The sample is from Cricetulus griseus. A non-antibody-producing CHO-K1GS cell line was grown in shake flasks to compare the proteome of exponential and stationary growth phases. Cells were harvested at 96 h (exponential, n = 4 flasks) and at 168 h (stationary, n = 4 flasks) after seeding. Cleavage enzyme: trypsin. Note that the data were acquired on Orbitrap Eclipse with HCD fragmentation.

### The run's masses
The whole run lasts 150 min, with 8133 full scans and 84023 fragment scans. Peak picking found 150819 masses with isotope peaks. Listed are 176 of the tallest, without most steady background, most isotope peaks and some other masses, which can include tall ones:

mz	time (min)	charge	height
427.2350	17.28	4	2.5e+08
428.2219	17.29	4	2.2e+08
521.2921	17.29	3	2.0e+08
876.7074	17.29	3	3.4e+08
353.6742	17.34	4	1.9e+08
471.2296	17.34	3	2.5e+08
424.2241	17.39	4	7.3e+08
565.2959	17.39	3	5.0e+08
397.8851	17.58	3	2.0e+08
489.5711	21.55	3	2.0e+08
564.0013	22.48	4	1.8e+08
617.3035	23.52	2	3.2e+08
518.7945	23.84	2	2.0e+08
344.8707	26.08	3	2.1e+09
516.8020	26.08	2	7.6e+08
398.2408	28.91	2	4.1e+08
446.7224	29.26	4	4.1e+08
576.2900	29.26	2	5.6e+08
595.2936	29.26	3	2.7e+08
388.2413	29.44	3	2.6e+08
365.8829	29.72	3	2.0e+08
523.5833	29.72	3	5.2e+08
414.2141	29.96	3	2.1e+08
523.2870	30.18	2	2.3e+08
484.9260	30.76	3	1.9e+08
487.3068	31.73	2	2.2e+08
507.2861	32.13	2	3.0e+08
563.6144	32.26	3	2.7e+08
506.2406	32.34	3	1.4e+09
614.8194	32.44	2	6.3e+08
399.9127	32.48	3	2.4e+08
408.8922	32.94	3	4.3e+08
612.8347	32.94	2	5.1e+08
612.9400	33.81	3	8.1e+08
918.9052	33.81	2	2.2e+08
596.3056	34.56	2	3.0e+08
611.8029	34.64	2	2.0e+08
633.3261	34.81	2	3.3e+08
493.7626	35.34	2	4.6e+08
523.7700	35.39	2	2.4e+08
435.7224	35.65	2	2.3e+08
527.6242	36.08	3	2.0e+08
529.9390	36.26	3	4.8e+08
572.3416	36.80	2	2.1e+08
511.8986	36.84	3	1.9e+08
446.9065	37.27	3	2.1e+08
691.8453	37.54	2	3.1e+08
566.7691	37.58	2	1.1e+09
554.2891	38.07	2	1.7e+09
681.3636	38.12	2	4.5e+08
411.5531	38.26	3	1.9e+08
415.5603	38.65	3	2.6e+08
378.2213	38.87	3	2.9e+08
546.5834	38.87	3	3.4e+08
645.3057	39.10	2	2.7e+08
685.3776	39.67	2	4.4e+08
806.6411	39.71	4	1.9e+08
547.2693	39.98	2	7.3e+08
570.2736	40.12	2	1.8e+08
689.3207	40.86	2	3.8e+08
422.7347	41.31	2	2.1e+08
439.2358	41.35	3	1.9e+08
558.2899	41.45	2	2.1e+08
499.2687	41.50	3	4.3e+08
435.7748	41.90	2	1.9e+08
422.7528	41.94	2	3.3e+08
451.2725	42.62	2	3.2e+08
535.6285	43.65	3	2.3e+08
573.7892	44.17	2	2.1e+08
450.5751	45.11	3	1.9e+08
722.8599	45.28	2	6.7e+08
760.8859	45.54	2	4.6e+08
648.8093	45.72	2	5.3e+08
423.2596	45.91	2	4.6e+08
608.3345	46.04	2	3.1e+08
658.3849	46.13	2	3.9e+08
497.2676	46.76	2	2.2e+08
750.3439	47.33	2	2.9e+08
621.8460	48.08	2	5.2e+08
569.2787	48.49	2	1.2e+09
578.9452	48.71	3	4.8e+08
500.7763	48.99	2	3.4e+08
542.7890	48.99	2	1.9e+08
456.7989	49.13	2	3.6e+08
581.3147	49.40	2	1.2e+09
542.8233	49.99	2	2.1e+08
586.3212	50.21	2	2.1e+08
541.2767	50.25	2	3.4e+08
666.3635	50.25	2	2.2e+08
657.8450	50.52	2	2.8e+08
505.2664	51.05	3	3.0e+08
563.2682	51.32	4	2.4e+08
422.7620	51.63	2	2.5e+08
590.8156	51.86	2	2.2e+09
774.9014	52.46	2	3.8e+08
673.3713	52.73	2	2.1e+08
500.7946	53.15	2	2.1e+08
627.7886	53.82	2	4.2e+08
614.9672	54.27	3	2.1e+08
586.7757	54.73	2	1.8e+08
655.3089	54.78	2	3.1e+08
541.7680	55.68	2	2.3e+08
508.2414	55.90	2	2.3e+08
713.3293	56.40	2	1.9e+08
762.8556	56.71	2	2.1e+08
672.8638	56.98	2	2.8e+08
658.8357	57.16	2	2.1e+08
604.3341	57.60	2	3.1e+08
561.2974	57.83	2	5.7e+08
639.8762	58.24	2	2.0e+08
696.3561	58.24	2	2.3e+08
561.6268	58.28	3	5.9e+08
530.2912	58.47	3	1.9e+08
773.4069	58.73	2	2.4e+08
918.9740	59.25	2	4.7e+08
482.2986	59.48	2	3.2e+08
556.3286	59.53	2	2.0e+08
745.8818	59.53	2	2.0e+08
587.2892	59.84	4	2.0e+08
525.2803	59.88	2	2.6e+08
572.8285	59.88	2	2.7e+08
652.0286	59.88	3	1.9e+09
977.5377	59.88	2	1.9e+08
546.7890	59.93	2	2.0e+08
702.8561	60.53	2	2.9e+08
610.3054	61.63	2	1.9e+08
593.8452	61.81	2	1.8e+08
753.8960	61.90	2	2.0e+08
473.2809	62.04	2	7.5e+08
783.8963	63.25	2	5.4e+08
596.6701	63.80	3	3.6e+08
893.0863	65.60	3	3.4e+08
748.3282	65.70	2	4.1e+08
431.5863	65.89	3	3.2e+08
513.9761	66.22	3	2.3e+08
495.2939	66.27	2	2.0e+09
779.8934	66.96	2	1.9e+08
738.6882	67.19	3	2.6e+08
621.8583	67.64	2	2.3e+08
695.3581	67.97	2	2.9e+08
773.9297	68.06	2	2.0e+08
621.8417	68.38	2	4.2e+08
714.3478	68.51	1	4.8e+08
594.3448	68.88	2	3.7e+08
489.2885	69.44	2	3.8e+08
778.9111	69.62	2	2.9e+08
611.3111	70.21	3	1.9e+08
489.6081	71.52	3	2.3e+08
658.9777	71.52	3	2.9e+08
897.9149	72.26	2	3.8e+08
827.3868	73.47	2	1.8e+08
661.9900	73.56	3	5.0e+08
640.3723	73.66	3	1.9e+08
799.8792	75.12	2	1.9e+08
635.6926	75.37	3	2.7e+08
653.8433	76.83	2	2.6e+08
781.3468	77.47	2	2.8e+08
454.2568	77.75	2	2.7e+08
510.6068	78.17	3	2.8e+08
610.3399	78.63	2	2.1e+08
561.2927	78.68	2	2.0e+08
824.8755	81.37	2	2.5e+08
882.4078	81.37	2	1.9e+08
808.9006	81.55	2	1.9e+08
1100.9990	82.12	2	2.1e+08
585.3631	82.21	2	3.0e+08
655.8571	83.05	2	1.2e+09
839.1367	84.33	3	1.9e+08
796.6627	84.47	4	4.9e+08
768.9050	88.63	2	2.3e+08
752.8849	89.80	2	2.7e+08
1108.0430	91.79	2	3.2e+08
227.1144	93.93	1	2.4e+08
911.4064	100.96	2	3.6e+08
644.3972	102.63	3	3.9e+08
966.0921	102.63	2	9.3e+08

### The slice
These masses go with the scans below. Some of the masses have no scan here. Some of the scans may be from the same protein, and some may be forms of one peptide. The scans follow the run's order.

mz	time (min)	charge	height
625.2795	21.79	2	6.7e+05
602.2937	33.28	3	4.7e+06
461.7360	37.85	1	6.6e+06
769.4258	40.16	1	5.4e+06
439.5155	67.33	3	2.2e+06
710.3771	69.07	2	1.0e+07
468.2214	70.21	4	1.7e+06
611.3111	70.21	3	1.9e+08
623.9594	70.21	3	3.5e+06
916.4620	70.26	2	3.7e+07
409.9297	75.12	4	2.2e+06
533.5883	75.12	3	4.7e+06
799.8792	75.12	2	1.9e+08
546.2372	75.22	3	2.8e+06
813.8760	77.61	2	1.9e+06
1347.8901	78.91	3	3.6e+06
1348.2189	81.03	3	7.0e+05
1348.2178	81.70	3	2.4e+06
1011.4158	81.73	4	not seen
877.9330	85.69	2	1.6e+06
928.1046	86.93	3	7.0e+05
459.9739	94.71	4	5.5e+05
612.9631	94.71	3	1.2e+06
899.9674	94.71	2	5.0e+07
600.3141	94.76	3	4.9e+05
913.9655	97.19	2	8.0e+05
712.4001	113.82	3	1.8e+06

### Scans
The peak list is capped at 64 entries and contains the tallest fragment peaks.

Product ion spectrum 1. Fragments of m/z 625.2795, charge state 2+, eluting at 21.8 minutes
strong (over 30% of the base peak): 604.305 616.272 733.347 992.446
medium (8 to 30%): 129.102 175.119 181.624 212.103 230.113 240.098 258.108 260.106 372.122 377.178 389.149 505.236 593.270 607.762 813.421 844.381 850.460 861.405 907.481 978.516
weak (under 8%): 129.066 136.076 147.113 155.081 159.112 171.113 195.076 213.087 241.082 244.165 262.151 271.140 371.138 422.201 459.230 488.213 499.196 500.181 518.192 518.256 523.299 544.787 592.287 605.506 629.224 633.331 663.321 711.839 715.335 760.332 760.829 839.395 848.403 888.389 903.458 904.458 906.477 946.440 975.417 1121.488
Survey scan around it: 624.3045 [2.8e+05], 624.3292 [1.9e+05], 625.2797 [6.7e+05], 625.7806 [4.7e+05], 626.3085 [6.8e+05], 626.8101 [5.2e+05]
Assignment: QEMQEVQS(fo)SR, likely, 80%; QEMQEVQSS(fo)R, long shot, 5%
Source protein: Heterogeneous nuclear ribonucleoproteins A2/B1 (Hnrnpa2b1, A0A8C2MXI6)
Ions assigned (best match): 175.119 y1, 230.113 a2, 240.098 b2-H2O, 241.082 b2-NH3, 258.108 b2, 260.106 int MQ, 262.151 y2, 371.138 b3-H2O, 372.122 b3-NH3, 377.178 y3, 389.149 b3, 422.201 y7-H2O++, 488.213 y4-NH3, 499.196 b4-H2O, 500.181 b4-NH3, 505.236 y4, 518.192 int EMQE, 604.305 y5, 616.272 prec-H2O++, 629.224 b5-NH3, 715.335 y6-H2O, 733.347 y6, 844.381 y7-NH3, 861.405 y7, 975.417 y8-NH3, 992.446 y8, 1121.488 y9

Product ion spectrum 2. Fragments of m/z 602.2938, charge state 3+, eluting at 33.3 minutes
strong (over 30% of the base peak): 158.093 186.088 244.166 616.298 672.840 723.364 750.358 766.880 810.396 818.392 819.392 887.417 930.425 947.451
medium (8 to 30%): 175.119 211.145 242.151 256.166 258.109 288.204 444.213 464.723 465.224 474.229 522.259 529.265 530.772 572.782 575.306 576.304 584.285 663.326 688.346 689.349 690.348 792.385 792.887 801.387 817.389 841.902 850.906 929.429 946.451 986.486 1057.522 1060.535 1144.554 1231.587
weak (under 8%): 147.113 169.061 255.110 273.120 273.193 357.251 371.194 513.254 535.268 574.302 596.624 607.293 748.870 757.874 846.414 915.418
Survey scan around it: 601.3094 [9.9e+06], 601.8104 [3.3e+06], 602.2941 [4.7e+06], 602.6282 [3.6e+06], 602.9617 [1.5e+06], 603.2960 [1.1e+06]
Assignment: NASSTLSSAVHSQC(cam)VTR, near certain, 99%
Source protein: Methylosome protein WDR77 (Wdr77, A0A9J7JBS8)
Ions assigned: 158.093 a2, 169.061 b2-NH3, 175.119 y1, 186.088 b2, 255.110 b3-H2O, 273.120 b3, 444.213 y7++, 529.265 y9++, 535.268 y4, 572.782 y10++, 607.293 y11-H2O++, 616.298 y11++, 663.326 y5, 672.840 y12++, 723.364 y13++, 750.358 y6, 757.874 y14-H2O++, 766.880 y14++, 810.396 y15++, 819.392 b9, 887.417 y7, 986.486 y8, 1057.522 y9, 1144.554 y10, 1231.587 y11
Further peaks fit a co-eluting peptide: AALQENGC(cam)LPK, 2+, precursor 600.81. Ions: 147.113 y1, 244.166 y2, 256.166 b3, 357.251 y3, 574.302 y5, 688.346 y6, 817.389 y7

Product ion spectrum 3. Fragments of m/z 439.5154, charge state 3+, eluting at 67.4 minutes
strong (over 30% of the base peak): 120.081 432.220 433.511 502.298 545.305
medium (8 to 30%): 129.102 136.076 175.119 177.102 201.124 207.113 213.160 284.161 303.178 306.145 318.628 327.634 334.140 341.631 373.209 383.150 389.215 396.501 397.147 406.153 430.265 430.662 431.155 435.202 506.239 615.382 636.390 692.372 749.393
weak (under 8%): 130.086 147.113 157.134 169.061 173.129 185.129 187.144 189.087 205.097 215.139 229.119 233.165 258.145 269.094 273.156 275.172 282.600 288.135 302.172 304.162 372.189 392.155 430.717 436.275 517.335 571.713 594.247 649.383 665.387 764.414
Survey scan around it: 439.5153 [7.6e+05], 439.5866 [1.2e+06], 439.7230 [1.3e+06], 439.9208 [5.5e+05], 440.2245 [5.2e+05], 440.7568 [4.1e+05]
Assignment: EGMNIVEAMER plus a calcium ion in place of two protons (+37.947 Da), site not determined, toss-up, 60%; something unlisted, toss-up, 40%
Source protein: Peptidyl-prolyl cis-trans isomerase A (PPIA, P14851), if the peptide is right
Ions assigned: 169.061 b2-H2O, 175.119 y1, 304.162 y2, 396.501 y10+++, 433.511 prec-H2O+++, 435.202 y3, 506.239 y4, 594.247 y10++

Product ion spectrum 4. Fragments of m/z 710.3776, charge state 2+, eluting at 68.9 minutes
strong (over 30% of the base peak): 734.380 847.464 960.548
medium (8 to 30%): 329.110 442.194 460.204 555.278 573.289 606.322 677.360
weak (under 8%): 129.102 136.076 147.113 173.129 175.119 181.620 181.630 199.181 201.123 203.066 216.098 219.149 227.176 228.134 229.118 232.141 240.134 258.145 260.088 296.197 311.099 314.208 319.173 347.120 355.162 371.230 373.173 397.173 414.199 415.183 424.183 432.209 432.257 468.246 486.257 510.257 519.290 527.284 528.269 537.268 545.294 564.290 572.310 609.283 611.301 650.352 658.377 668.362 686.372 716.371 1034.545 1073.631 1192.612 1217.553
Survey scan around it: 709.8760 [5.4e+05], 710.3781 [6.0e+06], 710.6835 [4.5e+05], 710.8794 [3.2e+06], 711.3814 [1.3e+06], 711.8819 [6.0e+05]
Assignment: SDGSLLLGASSLSGR, near certain, 99%
Source protein: Methylosome protein WDR77 (Wdr77, A0A9J7JBS8)
Ions assigned: 173.129 int SL-CO, 175.119 y1, 199.181 int LL-CO, 201.123 int SL, 203.066 b2, 216.098 int GAS, 227.176 int LL, 232.141 y2, 240.134 int GSL-H2O, 258.145 int GSL, 260.088 b3, 296.197 int SLL-H2O, 314.208 int SLL, 319.173 y3, 329.110 b4-H2O, 347.120 b4, 371.230 int GSLL, 373.173 int DGSL, 432.209 a5, 432.257 y4, 442.194 b5-H2O, 460.204 b5, 519.290 y5, 545.294 a6, 555.278 b6-H2O, 573.289 b6, 606.322 y6, 658.377 a7, 668.362 b7-H2O, 677.360 y7, 686.372 b7, 716.371 y8-H2O, 734.380 y8, 847.464 y9, 960.548 y10, 1073.631 y11

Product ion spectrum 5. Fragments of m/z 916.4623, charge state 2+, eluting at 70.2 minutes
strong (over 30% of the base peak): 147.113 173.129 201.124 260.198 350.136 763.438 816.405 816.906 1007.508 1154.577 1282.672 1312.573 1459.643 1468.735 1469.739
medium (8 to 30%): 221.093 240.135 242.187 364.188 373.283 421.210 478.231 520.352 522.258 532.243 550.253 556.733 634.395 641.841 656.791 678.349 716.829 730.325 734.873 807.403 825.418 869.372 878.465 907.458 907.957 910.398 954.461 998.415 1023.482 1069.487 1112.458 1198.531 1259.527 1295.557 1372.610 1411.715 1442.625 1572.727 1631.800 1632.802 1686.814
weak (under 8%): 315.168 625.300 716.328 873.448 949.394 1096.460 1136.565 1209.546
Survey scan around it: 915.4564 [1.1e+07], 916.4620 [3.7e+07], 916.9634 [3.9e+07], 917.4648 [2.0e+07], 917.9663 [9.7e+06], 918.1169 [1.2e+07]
Assignment: SIYGEKFEDENFILK, near certain, 99%
Source protein: Peptidyl-prolyl cis-trans isomerase A (PPIA, P14851)
Ions assigned: 147.113 y1, 173.129 a2, 201.124 b2, 221.093 int YG, 242.187 y2-H2O, 260.198 y2, 315.168 int GEK, 350.136 int YGE, 364.188 b3, 373.283 y3, 421.210 b4, 478.231 int YGEK, 520.352 y4, 522.258 a5, 532.243 b5-H2O, 550.253 b5, 634.395 y5, 641.841 y10++, 656.791 b11++, 678.349 b6, 730.325 b12++, 734.873 y12++, 763.438 y6, 807.403 b7-H2O, 816.405 y13++, 816.906 y13++ isotope, 825.418 b7, 878.465 y7, 907.458 prec-H2O++, 907.957 prec-NH3++, 954.461 b8, 1007.508 y8, 1069.487 b9, 1136.565 y9-H2O, 1154.577 y9, 1198.531 b10, 1282.672 y10, 1295.557 b11-NH3, 1312.573 b11, 1411.715 y11, 1442.625 b12-NH3, 1459.643 b12, 1468.735 y12, 1469.739 y12 isotope, 1572.727 b13, 1631.800 y13, 1632.802 y13 isotope

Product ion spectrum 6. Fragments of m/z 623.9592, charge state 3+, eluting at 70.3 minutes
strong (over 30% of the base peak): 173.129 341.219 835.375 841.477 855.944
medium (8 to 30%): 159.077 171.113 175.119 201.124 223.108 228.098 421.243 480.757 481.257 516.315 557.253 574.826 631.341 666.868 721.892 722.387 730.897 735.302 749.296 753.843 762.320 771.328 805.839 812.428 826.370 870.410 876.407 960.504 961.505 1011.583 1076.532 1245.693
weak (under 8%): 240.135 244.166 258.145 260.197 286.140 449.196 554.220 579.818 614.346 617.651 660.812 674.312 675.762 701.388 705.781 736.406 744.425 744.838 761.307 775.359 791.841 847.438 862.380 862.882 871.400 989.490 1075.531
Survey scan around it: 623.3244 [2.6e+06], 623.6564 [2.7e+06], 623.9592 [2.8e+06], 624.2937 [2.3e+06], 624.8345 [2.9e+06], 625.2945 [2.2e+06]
Against scan 5, the neutral mass is about 37.95 Da heavier. Recurring here: that scan's b2 and y2. Moved by the same mass, divided by the ion's charge: scan 5's b11++ to 675.762, b12++ to 749.296, y10++ to 660.812, y12++ to 753.843, y13++ to 835.375.
Assignment: SIYGEKFEDENFILK plus a calcium ion in place of two protons (+37.947 Da), site not determined, very likely, 90%
Source protein: Peptidyl-prolyl cis-trans isomerase A (PPIA, P14851)
Ions assigned: 173.129 a2, 201.124 b2, 260.197 y2, 554.220 b9++, 557.253 y13+++, 660.812 y10++, 675.762 b11++, 744.838 y12-H2O++, 749.296 b12++, 753.843 y12++, 805.839 b13++, 826.370 y13-H2O++, 835.375 y13++, 862.380 b14++, 862.882 b14++ isotope

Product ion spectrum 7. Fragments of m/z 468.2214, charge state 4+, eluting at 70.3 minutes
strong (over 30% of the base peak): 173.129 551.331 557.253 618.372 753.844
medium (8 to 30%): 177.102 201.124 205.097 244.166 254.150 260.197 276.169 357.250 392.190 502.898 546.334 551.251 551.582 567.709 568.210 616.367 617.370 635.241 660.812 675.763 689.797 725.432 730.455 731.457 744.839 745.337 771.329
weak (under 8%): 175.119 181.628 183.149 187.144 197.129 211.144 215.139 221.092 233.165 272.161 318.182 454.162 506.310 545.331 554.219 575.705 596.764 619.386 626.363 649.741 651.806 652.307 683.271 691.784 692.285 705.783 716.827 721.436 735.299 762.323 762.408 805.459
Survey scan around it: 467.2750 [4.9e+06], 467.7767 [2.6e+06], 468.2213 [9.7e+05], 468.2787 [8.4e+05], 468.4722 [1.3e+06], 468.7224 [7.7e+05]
The same neutral mass as scan 6, in a different charge state and at about the same time. A modification may sit on another residue here, which would move the fragments between the two sites. The peaks in common include that scan's b2, b11++, y2, y10++, y12++ and y13+++.
Assignment: SIYGEKFEDENFILK with a calcium ion in place of two protons (+37.947 Da); the site is not settled, very likely, 90%
Source protein: Peptidyl-prolyl cis-trans isomerase A (PPIA, P14851)
Ions assigned: 173.129 a2, 187.144 y3++, 201.124 b2, 221.092 int YG, 260.197 y2, 276.169 int KF, 392.190 y6-H2O++, 502.898 y12+++, 557.253 y13+++, 596.764 y9++, 617.370 y5-NH3, 651.806 y10-H2O++, 652.307 y10-H2O++ isotope, 660.812 y10++, 675.763 b11++, 716.827 y11-NH3++, 744.839 y12-H2O++, 745.337 y12-NH3++, 753.844 y12++

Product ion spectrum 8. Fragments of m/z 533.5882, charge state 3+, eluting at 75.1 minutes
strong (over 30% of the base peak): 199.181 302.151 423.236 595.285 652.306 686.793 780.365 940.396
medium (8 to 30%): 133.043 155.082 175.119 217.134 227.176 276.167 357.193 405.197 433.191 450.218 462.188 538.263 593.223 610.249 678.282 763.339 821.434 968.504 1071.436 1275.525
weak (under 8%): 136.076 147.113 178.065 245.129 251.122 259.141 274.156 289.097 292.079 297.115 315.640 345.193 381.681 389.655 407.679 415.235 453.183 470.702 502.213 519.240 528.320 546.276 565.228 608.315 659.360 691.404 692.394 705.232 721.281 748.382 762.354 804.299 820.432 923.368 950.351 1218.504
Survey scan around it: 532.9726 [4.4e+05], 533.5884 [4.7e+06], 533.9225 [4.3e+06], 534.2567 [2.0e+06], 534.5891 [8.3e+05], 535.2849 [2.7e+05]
Assignment: IIPGFMC(cam)QGGDFTR, near certain, 99%
Source protein: Peptidyl-prolyl cis-trans isomerase A (PPIA, P14851)
Ions assigned: 133.043 C(cam) immonium, 155.082 int PG, 175.119 y1, 199.181 a2, 227.176 b2, 259.141 y2-NH3, 276.167 y2, 289.097 int C(cam)Q, 292.079 int MC(cam), 302.151 int PGF, 381.681 y7-H2O++, 415.235 int IPGF, 423.236 y3, 433.191 int PGFM, 462.188 y8-NH3++, 470.702 y8++, 528.320 b5, 538.263 y4, 593.223 int PGFMC(cam), 595.285 y5, 652.306 y6, 659.360 b6, 678.282 y12-NH3++, 686.793 y12++, 721.281 int PGFMC(cam)Q, 762.354 y7-H2O, 763.339 y7-NH3, 780.365 y7, 923.368 y8-NH3, 940.396 y8, 1071.436 y9, 1218.504 y10, 1275.525 y11

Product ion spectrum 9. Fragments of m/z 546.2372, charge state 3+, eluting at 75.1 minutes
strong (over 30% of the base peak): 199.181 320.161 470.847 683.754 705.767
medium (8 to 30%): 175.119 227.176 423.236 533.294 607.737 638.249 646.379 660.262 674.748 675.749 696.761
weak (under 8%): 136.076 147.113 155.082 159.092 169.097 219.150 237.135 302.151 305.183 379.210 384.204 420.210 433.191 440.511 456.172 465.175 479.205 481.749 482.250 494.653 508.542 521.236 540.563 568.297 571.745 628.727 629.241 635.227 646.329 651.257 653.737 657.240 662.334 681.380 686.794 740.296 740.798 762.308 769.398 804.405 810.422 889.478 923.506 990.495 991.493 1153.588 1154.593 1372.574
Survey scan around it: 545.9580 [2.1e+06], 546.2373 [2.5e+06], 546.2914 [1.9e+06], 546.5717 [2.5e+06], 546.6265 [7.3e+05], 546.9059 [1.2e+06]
Assignment: IIPGFMC(cam)QGGDFTR + a calcium ion in place of two protons (+37.947 Da) (site open), toss-up, 40%; something unlisted, toss-up, 60%
Source protein: Peptidyl-prolyl cis-trans isomerase A (PPIA, P14851), if the peptide is right
Ions assigned: 175.119 y1, 199.181 a2, 227.176 b2, 302.151 int PGF, 423.236 y3, 433.191 int PGFM, 470.847 y12+++, 508.542 y13+++, 540.563 prec-NH3+++, 628.727 y10++, 657.240 y11++, 696.761 y12-H2O++, 705.767 y12++, 762.308 y13++

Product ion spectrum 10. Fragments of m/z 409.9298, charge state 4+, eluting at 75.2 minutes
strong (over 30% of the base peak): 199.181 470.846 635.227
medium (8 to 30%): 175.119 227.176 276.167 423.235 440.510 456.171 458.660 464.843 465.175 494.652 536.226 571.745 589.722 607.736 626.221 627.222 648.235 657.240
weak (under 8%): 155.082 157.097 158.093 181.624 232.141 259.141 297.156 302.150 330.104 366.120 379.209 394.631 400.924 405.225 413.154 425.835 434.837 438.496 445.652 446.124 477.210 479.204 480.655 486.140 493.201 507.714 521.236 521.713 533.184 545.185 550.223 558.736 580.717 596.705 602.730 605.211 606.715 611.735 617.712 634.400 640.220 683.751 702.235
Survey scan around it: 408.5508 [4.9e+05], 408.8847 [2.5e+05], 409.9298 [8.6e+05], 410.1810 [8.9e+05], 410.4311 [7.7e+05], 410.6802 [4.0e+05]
Assignment: IIPGFMC(cam)QGGDFTR and a calcium ion in place of two protons (+37.947 Da), position not fixed by the fragments, toss-up, 40%; something unlisted, toss-up, 60%
Source protein: Peptidyl-prolyl cis-trans isomerase A (PPIA, P14851), if the peptide is right
Ions assigned: 158.093 y1-NH3, 175.119 y1, 199.181 a2, 227.176 b2, 259.141 y2-NH3, 276.167 y2, 302.150 int PGF, 405.225 y3-H2O, 423.235 y3, 648.235 y11-H2O++, 657.240 y11++

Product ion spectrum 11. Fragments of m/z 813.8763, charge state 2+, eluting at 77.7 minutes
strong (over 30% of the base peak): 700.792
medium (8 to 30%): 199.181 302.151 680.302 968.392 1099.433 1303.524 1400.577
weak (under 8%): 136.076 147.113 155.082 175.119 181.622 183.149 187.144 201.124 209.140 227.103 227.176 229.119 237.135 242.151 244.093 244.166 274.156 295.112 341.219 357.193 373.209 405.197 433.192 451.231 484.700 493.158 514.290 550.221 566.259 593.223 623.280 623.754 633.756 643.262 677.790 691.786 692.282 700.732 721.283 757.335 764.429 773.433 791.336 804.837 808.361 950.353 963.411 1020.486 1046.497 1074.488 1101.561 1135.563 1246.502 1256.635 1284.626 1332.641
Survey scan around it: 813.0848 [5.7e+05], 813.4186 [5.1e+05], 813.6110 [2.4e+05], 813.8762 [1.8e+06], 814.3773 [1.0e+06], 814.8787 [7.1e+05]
Relative to scan 8, the neutral mass is about 28.00 Da heavier. Recurring here: that scan's b2 and y1. Moved by the same mass: that scan's y3 to 451.231, y4 to 566.259, y5 to 623.280, y6 to 680.302, y7 to 808.361.
Assignment: IIPGFMC(cam)QGGDFT(fo)R, very likely, 90%
Source protein: Peptidyl-prolyl cis-trans isomerase A (PPIA, P14851)
Ions assigned: 155.082 int PG, 175.119 y1, 199.181 a2, 227.176 b2, 302.151 int PGF, 433.192 int PGFM, 451.231 y3, 484.700 y8++, 550.221 y9++, 566.259 y4, 593.223 int PGFMC(cam), 623.280 y5, 623.754 y10++, 643.262 y11-H2O++, 680.302 y6, 691.786 y12-H2O++, 692.282 y12-NH3++, 700.792 y12++, 721.283 int PGFMC(cam)Q, 757.335 y13++, 791.336 y7-NH3, 808.361 y7, 968.392 y8, 1099.433 y9, 1246.502 y10, 1303.524 y11, 1400.577 y12

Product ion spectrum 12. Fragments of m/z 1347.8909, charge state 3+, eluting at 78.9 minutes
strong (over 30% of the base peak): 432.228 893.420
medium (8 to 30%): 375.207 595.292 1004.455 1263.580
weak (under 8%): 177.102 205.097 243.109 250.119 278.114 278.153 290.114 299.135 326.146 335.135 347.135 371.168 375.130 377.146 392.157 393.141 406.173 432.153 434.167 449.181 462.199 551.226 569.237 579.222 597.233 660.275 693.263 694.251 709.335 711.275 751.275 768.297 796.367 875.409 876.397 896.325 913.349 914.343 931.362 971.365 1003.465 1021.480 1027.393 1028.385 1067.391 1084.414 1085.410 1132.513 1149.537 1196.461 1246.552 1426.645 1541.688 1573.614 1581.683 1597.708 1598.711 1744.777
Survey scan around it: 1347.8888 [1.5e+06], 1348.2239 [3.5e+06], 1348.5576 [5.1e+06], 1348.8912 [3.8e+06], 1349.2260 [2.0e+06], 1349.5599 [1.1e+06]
Assignment: GFGDGYNGYGGGPGGNYGSGNYNDFGNYNQQPSNYGPMK, near certain, 99%
Source protein: a variant or close relative of Heterogeneous nuclear ribonucleoproteins A2/B1 (Hnrnpa2b1, A0A8C2MXI6)
Ions assigned: 177.102 a2, 205.097 b2, 243.109 int NQ, 250.119 int YN-CO, 278.114 int YN, 278.153 y2, 299.135 int PSN, 326.146 int PGGN, 335.135 int GYN, 371.168 int NQQ, 375.207 y3, 377.146 b4, 392.157 int NYN, 393.141 int YND, 406.173 a5, 432.228 y4, 434.167 b5, 449.181 int GNYN, 462.199 int PSNY, 569.237 a6, 579.222 b6-H2O, 595.292 y5, 597.233 b6, 693.263 b7-H2O, 694.251 b7-NH3, 709.335 y6, 711.275 b7, 751.275 b8-NH3, 768.297 b8, 796.367 y7, 875.409 y8-H2O, 876.397 y8-NH3, 893.420 y8, 913.349 b9-H2O, 931.362 b9, 1003.465 y9-H2O, 1004.455 y9-NH3, 1021.480 y9, 1027.393 b11-H2O, 1028.385 b11-NH3, 1084.414 b12-H2O, 1085.410 b12-H2O isotope, 1132.513 y10-NH3, 1149.537 y10, 1246.552 y11-NH3, 1263.580 y11, 1426.645 y12, 1573.614 b17-NH3, 1597.708 y14, 1598.711 y14 isotope, 1744.777 y15

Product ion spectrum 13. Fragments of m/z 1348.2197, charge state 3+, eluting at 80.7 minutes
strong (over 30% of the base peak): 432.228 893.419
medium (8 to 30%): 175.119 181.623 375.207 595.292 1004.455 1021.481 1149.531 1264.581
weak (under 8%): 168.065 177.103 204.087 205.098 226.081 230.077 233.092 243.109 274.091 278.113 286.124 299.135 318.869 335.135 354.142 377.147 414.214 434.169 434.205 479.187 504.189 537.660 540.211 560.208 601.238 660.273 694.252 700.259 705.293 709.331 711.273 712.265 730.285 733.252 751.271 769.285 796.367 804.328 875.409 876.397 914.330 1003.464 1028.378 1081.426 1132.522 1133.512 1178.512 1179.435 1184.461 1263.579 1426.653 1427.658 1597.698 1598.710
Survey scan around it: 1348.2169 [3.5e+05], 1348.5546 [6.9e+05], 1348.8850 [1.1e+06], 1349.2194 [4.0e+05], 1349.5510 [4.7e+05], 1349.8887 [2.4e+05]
Relative to scan 12, this peptide measures about 0.99 Da heavier. Recurring here: that scan's y6, y7, y8, y9, y10, y11, y12 and y14. Moved by the same mass: that scan's b7 to 712.265, b8 to 769.285.
Assignment: GFGDGYN(deam)GYGGGPGGNYGSGNYNDFGNYNQQPSNYGPMK, likely, 80%; something unlisted, long shot, 20%
Source protein: a variant or close relative of Heterogeneous nuclear ribonucleoproteins A2/B1 (Hnrnpa2b1, A0A8C2MXI6), if the peptide is right
Ions assigned: 177.103 a2, 205.098 b2, 230.077 int ND, 243.109 int NQ, 278.113 int NY, 286.124 int GPM, 299.135 int PSN, 335.135 int GNY, 375.207 y3, 377.147 b4, 432.228 y4, 434.169 b5, 540.211 int YNDF, 595.292 y5, 694.252 b7-H2O, 709.331 y6, 712.265 b7, 751.271 b8-H2O, 769.285 b8, 796.367 y7, 875.409 y8-H2O, 876.397 y8-NH3, 893.419 y8, 914.330 b9-H2O, 1003.464 y9-H2O, 1004.455 y9-NH3, 1021.481 y9, 1028.378 b11-H2O, 1132.522 y10-NH3, 1149.531 y10, 1263.579 y11, 1264.581 y11 isotope, 1426.653 y12, 1427.658 y12 isotope, 1597.698 y14, 1598.710 y14 isotope

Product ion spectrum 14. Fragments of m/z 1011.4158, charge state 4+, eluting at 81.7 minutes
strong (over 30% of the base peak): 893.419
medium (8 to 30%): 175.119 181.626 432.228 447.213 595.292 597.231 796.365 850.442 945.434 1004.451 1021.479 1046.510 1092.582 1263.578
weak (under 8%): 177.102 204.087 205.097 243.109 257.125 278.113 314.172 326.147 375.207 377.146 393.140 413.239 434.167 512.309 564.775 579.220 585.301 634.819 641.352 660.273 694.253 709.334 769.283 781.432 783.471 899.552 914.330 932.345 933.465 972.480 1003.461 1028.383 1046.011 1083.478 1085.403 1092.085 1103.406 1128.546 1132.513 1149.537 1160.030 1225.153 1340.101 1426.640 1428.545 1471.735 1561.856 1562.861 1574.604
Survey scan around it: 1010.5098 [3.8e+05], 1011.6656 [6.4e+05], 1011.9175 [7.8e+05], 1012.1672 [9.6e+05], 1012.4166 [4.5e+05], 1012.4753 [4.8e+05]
Against scan 12, the neutral mass is about 0.98 Da heavier. The peaks in common include that scan's y5, y6, y7, y8, y9, y10, y11 and y12. Shifted by that mass: that scan's b8 to 769.283, b9 to 932.345.
Assignment: GFGDGYN(deam)GYGGGPGGNYGSGNYNDFGNYNQQPSNYGPMK, very likely, 85%; something unlisted, long shot, 15%
Source protein: a variant or close relative of Heterogeneous nuclear ribonucleoproteins A2/B1 (Hnrnpa2b1, A0A8C2MXI6)
Ions assigned: 177.102 a2, 205.097 b2, 243.109 int NQ, 257.125 int QQ, 278.113 int NY, 326.147 int PGGN, 375.207 y3, 377.146 b4, 393.140 int YND, 432.228 y4, 434.167 b5, 447.213 y8++, 579.220 b6-H2O, 595.292 y5, 597.231 b6, 694.253 b7-H2O, 709.334 y6, 769.283 b8, 796.365 y7, 893.419 y8, 914.330 b9-H2O, 932.345 b9, 1003.461 y9-H2O, 1004.451 y9-NH3, 1021.479 y9, 1028.383 b11-H2O, 1085.403 b12-H2O, 1103.406 b12, 1132.513 y10-NH3, 1149.537 y10, 1263.578 y11, 1426.640 y12, 1428.545 b16

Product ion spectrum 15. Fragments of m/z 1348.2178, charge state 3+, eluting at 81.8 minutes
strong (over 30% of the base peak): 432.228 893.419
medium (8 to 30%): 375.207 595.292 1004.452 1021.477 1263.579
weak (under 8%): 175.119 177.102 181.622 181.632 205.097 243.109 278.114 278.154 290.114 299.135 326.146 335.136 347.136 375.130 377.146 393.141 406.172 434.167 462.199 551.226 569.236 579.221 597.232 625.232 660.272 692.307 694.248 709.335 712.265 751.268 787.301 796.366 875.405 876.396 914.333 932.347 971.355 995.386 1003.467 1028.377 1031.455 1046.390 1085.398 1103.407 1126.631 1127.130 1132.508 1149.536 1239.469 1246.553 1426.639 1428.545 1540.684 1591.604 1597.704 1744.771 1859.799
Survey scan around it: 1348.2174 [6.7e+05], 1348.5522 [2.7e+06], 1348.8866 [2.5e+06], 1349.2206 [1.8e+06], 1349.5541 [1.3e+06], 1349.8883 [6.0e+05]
Same neutral mass as scan 14, at another charge and at about the same time. Recurring here: that scan's y5, y6, y7, y8, y9, y10, y11 and y12.
Assignment: GFGDGYN(deam)GYGGGPGGNYGSGNYNDFGNYNQQPSNYGPMK, near certain, 98%
Source protein: a variant or close relative of Heterogeneous nuclear ribonucleoproteins A2/B1 (Hnrnpa2b1, A0A8C2MXI6)
Ions assigned: 177.102 a2, 205.097 b2, 243.109 int NQ, 278.114 int NY, 278.154 y2, 299.135 int PSN, 326.146 int PGGN, 335.136 int GNY, 375.207 y3, 377.146 b4, 393.141 int YND, 406.172 a5, 432.228 y4, 434.167 b5, 462.199 int PSNY, 569.236 a6, 579.221 b6-H2O, 595.292 y5, 597.232 b6, 692.307 y6-NH3, 694.248 b7-H2O, 709.335 y6, 751.268 b8-H2O, 796.366 y7, 875.405 y8-H2O, 876.396 y8-NH3, 893.419 y8, 914.333 b9-H2O, 932.347 b9, 971.355 b10-H2O, 1003.467 y9-H2O, 1004.452 y9-NH3, 1021.477 y9, 1028.377 b11-H2O, 1046.390 b11, 1085.398 b12-H2O, 1103.407 b12, 1132.508 y10-NH3, 1149.536 y10, 1239.469 b14-H2O, 1246.553 y11-NH3, 1263.579 y11, 1426.639 y12, 1428.545 b16, 1540.684 y13, 1591.604 b17, 1597.704 y14, 1744.771 y15, 1859.799 y16

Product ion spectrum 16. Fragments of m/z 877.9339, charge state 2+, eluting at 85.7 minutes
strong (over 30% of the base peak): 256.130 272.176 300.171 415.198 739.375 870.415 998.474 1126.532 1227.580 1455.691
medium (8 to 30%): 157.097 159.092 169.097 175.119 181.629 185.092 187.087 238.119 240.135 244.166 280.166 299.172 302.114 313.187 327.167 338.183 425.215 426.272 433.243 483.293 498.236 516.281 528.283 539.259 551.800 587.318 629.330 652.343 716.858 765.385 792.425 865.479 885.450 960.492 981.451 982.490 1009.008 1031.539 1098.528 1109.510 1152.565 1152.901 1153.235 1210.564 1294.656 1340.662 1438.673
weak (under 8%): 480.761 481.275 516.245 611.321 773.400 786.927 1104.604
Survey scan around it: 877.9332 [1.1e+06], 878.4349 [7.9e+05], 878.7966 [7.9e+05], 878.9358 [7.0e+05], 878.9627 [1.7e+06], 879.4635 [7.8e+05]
Assignment: IWDLTQQMSLNSYR, near certain, 99%
Source protein: Methylosome protein WDR77 (Wdr77, A0A9J7JBS8)
Ions assigned: 159.092 W immonium, 175.119 y1, 272.176 a2, 300.171 b2, 302.114 int WD, 338.183 y2, 415.198 b3, 425.215 y3, 516.245 int WDLT, 528.283 b4, 539.259 y4, 611.321 b5-H2O, 629.330 b5, 652.343 y5, 739.375 y6, 870.415 y7, 885.450 b7, 981.451 y8-NH3, 998.474 y8, 1109.510 y9-NH3, 1126.532 y9, 1210.564 y10-NH3, 1227.580 y10, 1340.662 y11, 1438.673 y12-NH3, 1455.691 y12

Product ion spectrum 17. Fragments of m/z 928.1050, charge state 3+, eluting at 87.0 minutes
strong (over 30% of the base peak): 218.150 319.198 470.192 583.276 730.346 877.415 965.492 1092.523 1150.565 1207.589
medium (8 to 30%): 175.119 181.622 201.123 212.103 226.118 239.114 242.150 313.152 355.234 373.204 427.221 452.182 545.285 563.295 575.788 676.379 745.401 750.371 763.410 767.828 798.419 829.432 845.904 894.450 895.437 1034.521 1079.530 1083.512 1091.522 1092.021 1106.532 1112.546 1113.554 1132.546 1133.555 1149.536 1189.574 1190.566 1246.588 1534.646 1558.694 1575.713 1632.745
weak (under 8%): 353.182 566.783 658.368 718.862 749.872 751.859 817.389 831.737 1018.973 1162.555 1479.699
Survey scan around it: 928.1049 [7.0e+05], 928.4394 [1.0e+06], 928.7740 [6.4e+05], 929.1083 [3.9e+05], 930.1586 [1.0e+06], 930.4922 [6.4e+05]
Assignment: HTGPGILSMANAGPNTNGSQFFIC(triox)TAK, very likely, 90%
Source protein: Peptidyl-prolyl cis-trans isomerase A (PPIA, P14851)
Ions assigned: 201.123 y2-NH3, 212.103 int PN, 218.150 y2, 226.118 int AGP, 239.114 b2, 313.152 int PNT, 319.198 y3, 373.204 b8-H2O++, 452.182 y4-H2O, 470.192 y4, 545.285 b6-H2O, 563.295 b6, 566.783 b12-H2O++, 575.788 b12++, 583.276 y5, 658.368 b7-H2O, 676.379 b7, 730.346 y6, 745.401 b8-H2O, 751.859 b16-NH3++, 763.410 b8, 817.389 b17++, 845.904 b18++, 877.415 y7, 894.450 b9, 965.492 b10, 1079.530 b11, 1149.536 y10, 1150.565 b12, 1189.574 b13-H2O, 1190.566 b13-NH3, 1207.589 b13, 1558.694 y14-NH3, 1575.713 y14, 1632.745 y15

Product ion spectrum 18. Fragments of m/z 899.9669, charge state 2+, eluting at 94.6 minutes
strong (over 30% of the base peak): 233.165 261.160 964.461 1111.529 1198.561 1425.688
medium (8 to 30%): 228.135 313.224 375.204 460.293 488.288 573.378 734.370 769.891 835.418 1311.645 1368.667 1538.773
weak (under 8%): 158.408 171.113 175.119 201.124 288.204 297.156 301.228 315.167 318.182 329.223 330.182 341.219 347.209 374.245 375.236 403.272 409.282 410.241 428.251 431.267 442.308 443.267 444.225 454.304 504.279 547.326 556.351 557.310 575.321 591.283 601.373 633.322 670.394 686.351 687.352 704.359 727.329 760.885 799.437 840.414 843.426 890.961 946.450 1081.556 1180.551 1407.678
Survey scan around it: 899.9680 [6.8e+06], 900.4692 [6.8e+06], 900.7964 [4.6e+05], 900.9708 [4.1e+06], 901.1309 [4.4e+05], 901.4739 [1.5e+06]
Assignment: LFIGGLSFETTEESLR, near certain, 99%
Source protein: Heterogeneous nuclear ribonucleoproteins A2/B1 (Hnrnpa2b1, A0A8C2MXI6)
Ions assigned: 171.113 int IG, 175.119 y1, 201.124 int LS, 228.135 int IGG, 233.165 a2, 261.160 b2, 288.204 y2, 315.167 int GGLS, 318.182 int FIG, 341.219 int IGGL, 374.245 b3, 375.204 int FIGG, 375.236 y3, 403.272 a4, 431.267 b4, 460.293 a5, 488.288 b5, 504.279 y4, 573.378 a6, 601.373 b6, 633.322 y5, 670.394 b7-H2O, 734.370 y6, 760.885 y14-H2O++, 769.891 y14++, 835.418 y7, 843.426 y15++, 890.961 prec-H2O++, 946.450 y8-H2O, 964.461 y8, 1111.529 y9, 1180.551 y10-H2O, 1198.561 y10, 1311.645 y11, 1368.667 y12, 1407.678 y13-H2O, 1425.688 y13, 1538.773 y14

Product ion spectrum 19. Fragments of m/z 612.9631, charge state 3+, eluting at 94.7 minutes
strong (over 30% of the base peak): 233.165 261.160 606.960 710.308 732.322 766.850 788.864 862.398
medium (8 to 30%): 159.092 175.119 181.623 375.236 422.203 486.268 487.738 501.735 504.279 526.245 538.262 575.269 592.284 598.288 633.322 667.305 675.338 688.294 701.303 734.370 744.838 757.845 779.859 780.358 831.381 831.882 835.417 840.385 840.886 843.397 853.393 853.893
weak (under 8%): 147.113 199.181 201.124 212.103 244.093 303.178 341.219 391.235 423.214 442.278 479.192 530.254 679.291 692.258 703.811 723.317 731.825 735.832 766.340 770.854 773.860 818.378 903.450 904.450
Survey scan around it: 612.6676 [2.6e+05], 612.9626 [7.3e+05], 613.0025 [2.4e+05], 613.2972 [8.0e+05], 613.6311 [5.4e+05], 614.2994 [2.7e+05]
Relative to scan 18, this peptide measures about 37.95 Da heavier. Shared peaks include that scan's b2, y1, y3, y4, y5, y6 and y7. Shifted by that mass, divided by the ion's charge: that scan's y14++ to 788.864, y15++ to 862.398.
Assignment: LFIGGLSFETTEESLR and a calcium ion in place of two protons (+37.947 Da), position not fixed by the fragments, very likely, 90%
Source protein: Heterogeneous nuclear ribonucleoproteins A2/B1 (Hnrnpa2b1, A0A8C2MXI6)
Ions assigned: 175.119 y1, 201.124 int LS, 233.165 a2, 261.160 b2, 341.219 int IGGL, 375.236 y3, 486.268 y4-H2O, 504.279 y4, 526.245 y14+++, 575.269 y15+++, 606.960 prec-H2O+++, 633.322 y5, 703.811 y12++, 723.317 y13-H2O++, 732.322 y13++, 734.370 y6, 779.859 y14-H2O++, 780.358 y14-NH3++, 788.864 y14++, 835.417 y7, 853.393 y15-H2O++, 853.893 y15-H2O++ isotope, 862.398 y15++

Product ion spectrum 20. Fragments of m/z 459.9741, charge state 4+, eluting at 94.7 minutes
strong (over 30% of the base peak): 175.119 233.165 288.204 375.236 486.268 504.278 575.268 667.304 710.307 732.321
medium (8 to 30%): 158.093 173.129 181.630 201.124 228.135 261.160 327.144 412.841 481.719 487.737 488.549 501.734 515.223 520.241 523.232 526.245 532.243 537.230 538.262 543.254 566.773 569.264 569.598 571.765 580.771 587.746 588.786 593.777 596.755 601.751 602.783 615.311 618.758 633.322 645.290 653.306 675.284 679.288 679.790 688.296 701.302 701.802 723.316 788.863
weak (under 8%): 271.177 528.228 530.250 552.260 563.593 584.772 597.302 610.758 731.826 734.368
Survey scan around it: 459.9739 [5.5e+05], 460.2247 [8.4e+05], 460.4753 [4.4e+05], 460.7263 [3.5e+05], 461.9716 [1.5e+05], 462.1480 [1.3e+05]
Same neutral mass as scan 19, at another charge and at about the same time. The peaks in common include scan 19's b2, y1, y3, y4, y5, y6, y13++ and y14++.
Assignment: LFIGGLSFETTEESLR plus a calcium ion in place of two protons (+37.947 Da), site not determined, very likely, 90%
Source protein: Heterogeneous nuclear ribonucleoproteins A2/B1 (Hnrnpa2b1, A0A8C2MXI6)
Ions assigned: 158.093 y1-NH3, 173.129 int LS-CO, 175.119 y1, 201.124 int LS, 228.135 int IGG, 233.165 a2, 261.160 b2, 271.177 y2-NH3, 288.204 y2, 375.236 y3, 486.268 y4-H2O, 504.278 y4, 615.311 y5-H2O, 618.758 y10++, 633.322 y5, 723.316 y13-H2O++, 732.321 y13++, 734.368 y6, 788.863 y14++

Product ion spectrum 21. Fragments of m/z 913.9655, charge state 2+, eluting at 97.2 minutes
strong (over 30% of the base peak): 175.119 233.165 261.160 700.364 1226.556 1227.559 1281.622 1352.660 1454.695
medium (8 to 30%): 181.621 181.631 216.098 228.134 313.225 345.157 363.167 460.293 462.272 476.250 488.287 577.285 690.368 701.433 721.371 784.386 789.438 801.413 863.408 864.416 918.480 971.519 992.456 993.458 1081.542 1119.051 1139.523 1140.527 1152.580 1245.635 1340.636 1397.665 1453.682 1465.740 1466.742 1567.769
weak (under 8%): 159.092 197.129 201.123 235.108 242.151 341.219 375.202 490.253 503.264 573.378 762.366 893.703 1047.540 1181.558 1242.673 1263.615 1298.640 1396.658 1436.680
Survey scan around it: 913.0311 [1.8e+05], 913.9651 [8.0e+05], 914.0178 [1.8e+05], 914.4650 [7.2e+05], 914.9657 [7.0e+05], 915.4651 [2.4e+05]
Compared with scan 18, the neutral mass is about 28.00 Da heavier. Recurring here: that scan's b2, b5 and y1. Moved by the same mass: scan 18's y6 to 762.366, y7 to 863.408, y8 to 992.456, y9 to 1139.523, y10 to 1226.556.
Assignment: LFIGGLSFETTEES(fo)LR, toss-up, 55%; LFIGGLSFETT(fo)EESLR, long shot, 30%; something unlisted, long shot, 15%
Source protein: Heterogeneous nuclear ribonucleoproteins A2/B1 (Hnrnpa2b1, A0A8C2MXI6)
Ions assigned (best match): 175.119 y1, 228.134 int IGG, 233.165 a2, 261.160 b2, 341.219 int IGGL, 375.202 int FIGG, 460.293 a5, 488.287 b5, 762.366 y6, 863.408 y7, 992.456 y8, 993.458 y8 isotope, 1139.523 y9, 1226.556 y10, 1396.658 y12, 1453.682 y13

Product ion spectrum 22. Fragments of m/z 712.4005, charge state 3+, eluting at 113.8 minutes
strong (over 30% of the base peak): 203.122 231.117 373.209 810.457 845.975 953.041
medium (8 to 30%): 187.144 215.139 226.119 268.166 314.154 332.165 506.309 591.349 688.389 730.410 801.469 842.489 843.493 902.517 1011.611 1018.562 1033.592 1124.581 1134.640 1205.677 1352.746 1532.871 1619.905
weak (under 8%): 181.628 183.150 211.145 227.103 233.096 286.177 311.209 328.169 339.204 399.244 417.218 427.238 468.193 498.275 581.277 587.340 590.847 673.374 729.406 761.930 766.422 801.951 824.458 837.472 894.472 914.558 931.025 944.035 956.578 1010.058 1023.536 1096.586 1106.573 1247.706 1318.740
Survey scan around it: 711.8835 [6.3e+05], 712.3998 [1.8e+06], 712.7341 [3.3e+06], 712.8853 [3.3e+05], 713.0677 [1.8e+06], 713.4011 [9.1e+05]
Assignment: not identified

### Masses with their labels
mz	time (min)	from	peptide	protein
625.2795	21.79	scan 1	QEMQEVQS(fo)SR (site uncertain)	Hnrnpa2b1
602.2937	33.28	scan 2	NASSTLSSAVHSQC(cam)VTR	Wdr77
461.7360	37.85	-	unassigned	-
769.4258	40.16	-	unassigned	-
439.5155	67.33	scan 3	EGMNIVEAMER plus a calcium ion in place of two protons (+37.947 Da), site not determined (uncertain)	PPIA, if the peptide is right
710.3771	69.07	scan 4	SDGSLLLGASSLSGR	Wdr77
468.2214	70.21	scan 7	SIYGEKFEDENFILK and a calcium ion in place of two protons (+37.947 Da), position not fixed by the fragments	PPIA
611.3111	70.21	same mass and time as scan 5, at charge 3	SIYGEKFEDENFILK	PPIA
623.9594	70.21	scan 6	SIYGEKFEDENFILK + a calcium ion in place of two protons (+37.947 Da) (site open)	PPIA
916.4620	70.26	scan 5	SIYGEKFEDENFILK	PPIA
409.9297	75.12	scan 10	IIPGFMC(cam)QGGDFTR and a calcium ion in place of two protons (+37.947 Da), position not fixed by the fragments (only a guess)	PPIA, if the peptide is right
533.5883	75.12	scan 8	IIPGFMC(cam)QGGDFTR	PPIA
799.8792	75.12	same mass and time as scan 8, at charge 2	IIPGFMC(cam)QGGDFTR	PPIA
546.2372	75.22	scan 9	IIPGFMC(cam)QGGDFTR plus a calcium ion in place of two protons (+37.947 Da), site not determined (only a guess)	PPIA, if the peptide is right
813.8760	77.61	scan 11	IIPGFMC(cam)QGGDFT(fo)R	PPIA
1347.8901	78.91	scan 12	GFGDGYNGYGGGPGGNYGSGNYNDFGNYNQQPSNYGPMK	a variant or close relative of Hnrnpa2b1
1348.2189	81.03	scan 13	GFGDGYN(deam)GYGGGPGGNYGSGNYNDFGNYNQQPSNYGPMK (uncertain)	a variant or close relative of Hnrnpa2b1, if the peptide is right
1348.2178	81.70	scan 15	GFGDGYN(deam)GYGGGPGGNYGSGNYNDFGNYNQQPSNYGPMK	a variant or close relative of Hnrnpa2b1
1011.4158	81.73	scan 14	GFGDGYN(deam)GYGGGPGGNYGSGNYNDFGNYNQQPSNYGPMK	a variant or close relative of Hnrnpa2b1
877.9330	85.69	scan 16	IWDLTQQMSLNSYR	Wdr77
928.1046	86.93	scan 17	HTGPGILSMANAGPNTNGSQFFIC(triox)TAK	PPIA
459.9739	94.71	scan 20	LFIGGLSFETTEESLR, carrying a calcium ion in place of two protons (+37.947 Da) at an undetermined site	Hnrnpa2b1
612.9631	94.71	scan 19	LFIGGLSFETTEESLR and a calcium ion in place of two protons (+37.947 Da), position not fixed by the fragments	Hnrnpa2b1
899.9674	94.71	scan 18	LFIGGLSFETTEESLR	Hnrnpa2b1
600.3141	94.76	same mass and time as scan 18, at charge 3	LFIGGLSFETTEESLR	Hnrnpa2b1
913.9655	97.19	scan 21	LFIGGLSFETTEES(fo)LR (site uncertain)	Hnrnpa2b1
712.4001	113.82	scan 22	unassigned	-

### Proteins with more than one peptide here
- Scans 1, 12, 14, 15, 18, 19, 20 and 21: 3 peptides of Heterogeneous nuclear ribonucleoproteins A2/B1 (Hnrnpa2b1, A0A8C2MXI6) or of its close relatives. Scan 13 may belong here too.
- Scans 2, 4 and 16: 3 peptides of Methylosome protein WDR77 (Wdr77, A0A9J7JBS8). These scans cover residues 38-52, 151-164 and 244-260 of its 342 residues.
- Scans 5, 6, 7, 8, 11 and 17: 3 peptides of Peptidyl-prolyl cis-trans isomerase A (PPIA, P14851). These scans cover residues 56-69 and 77-118 of its 164 residues. Scans 3, 9 and 10 may belong here too.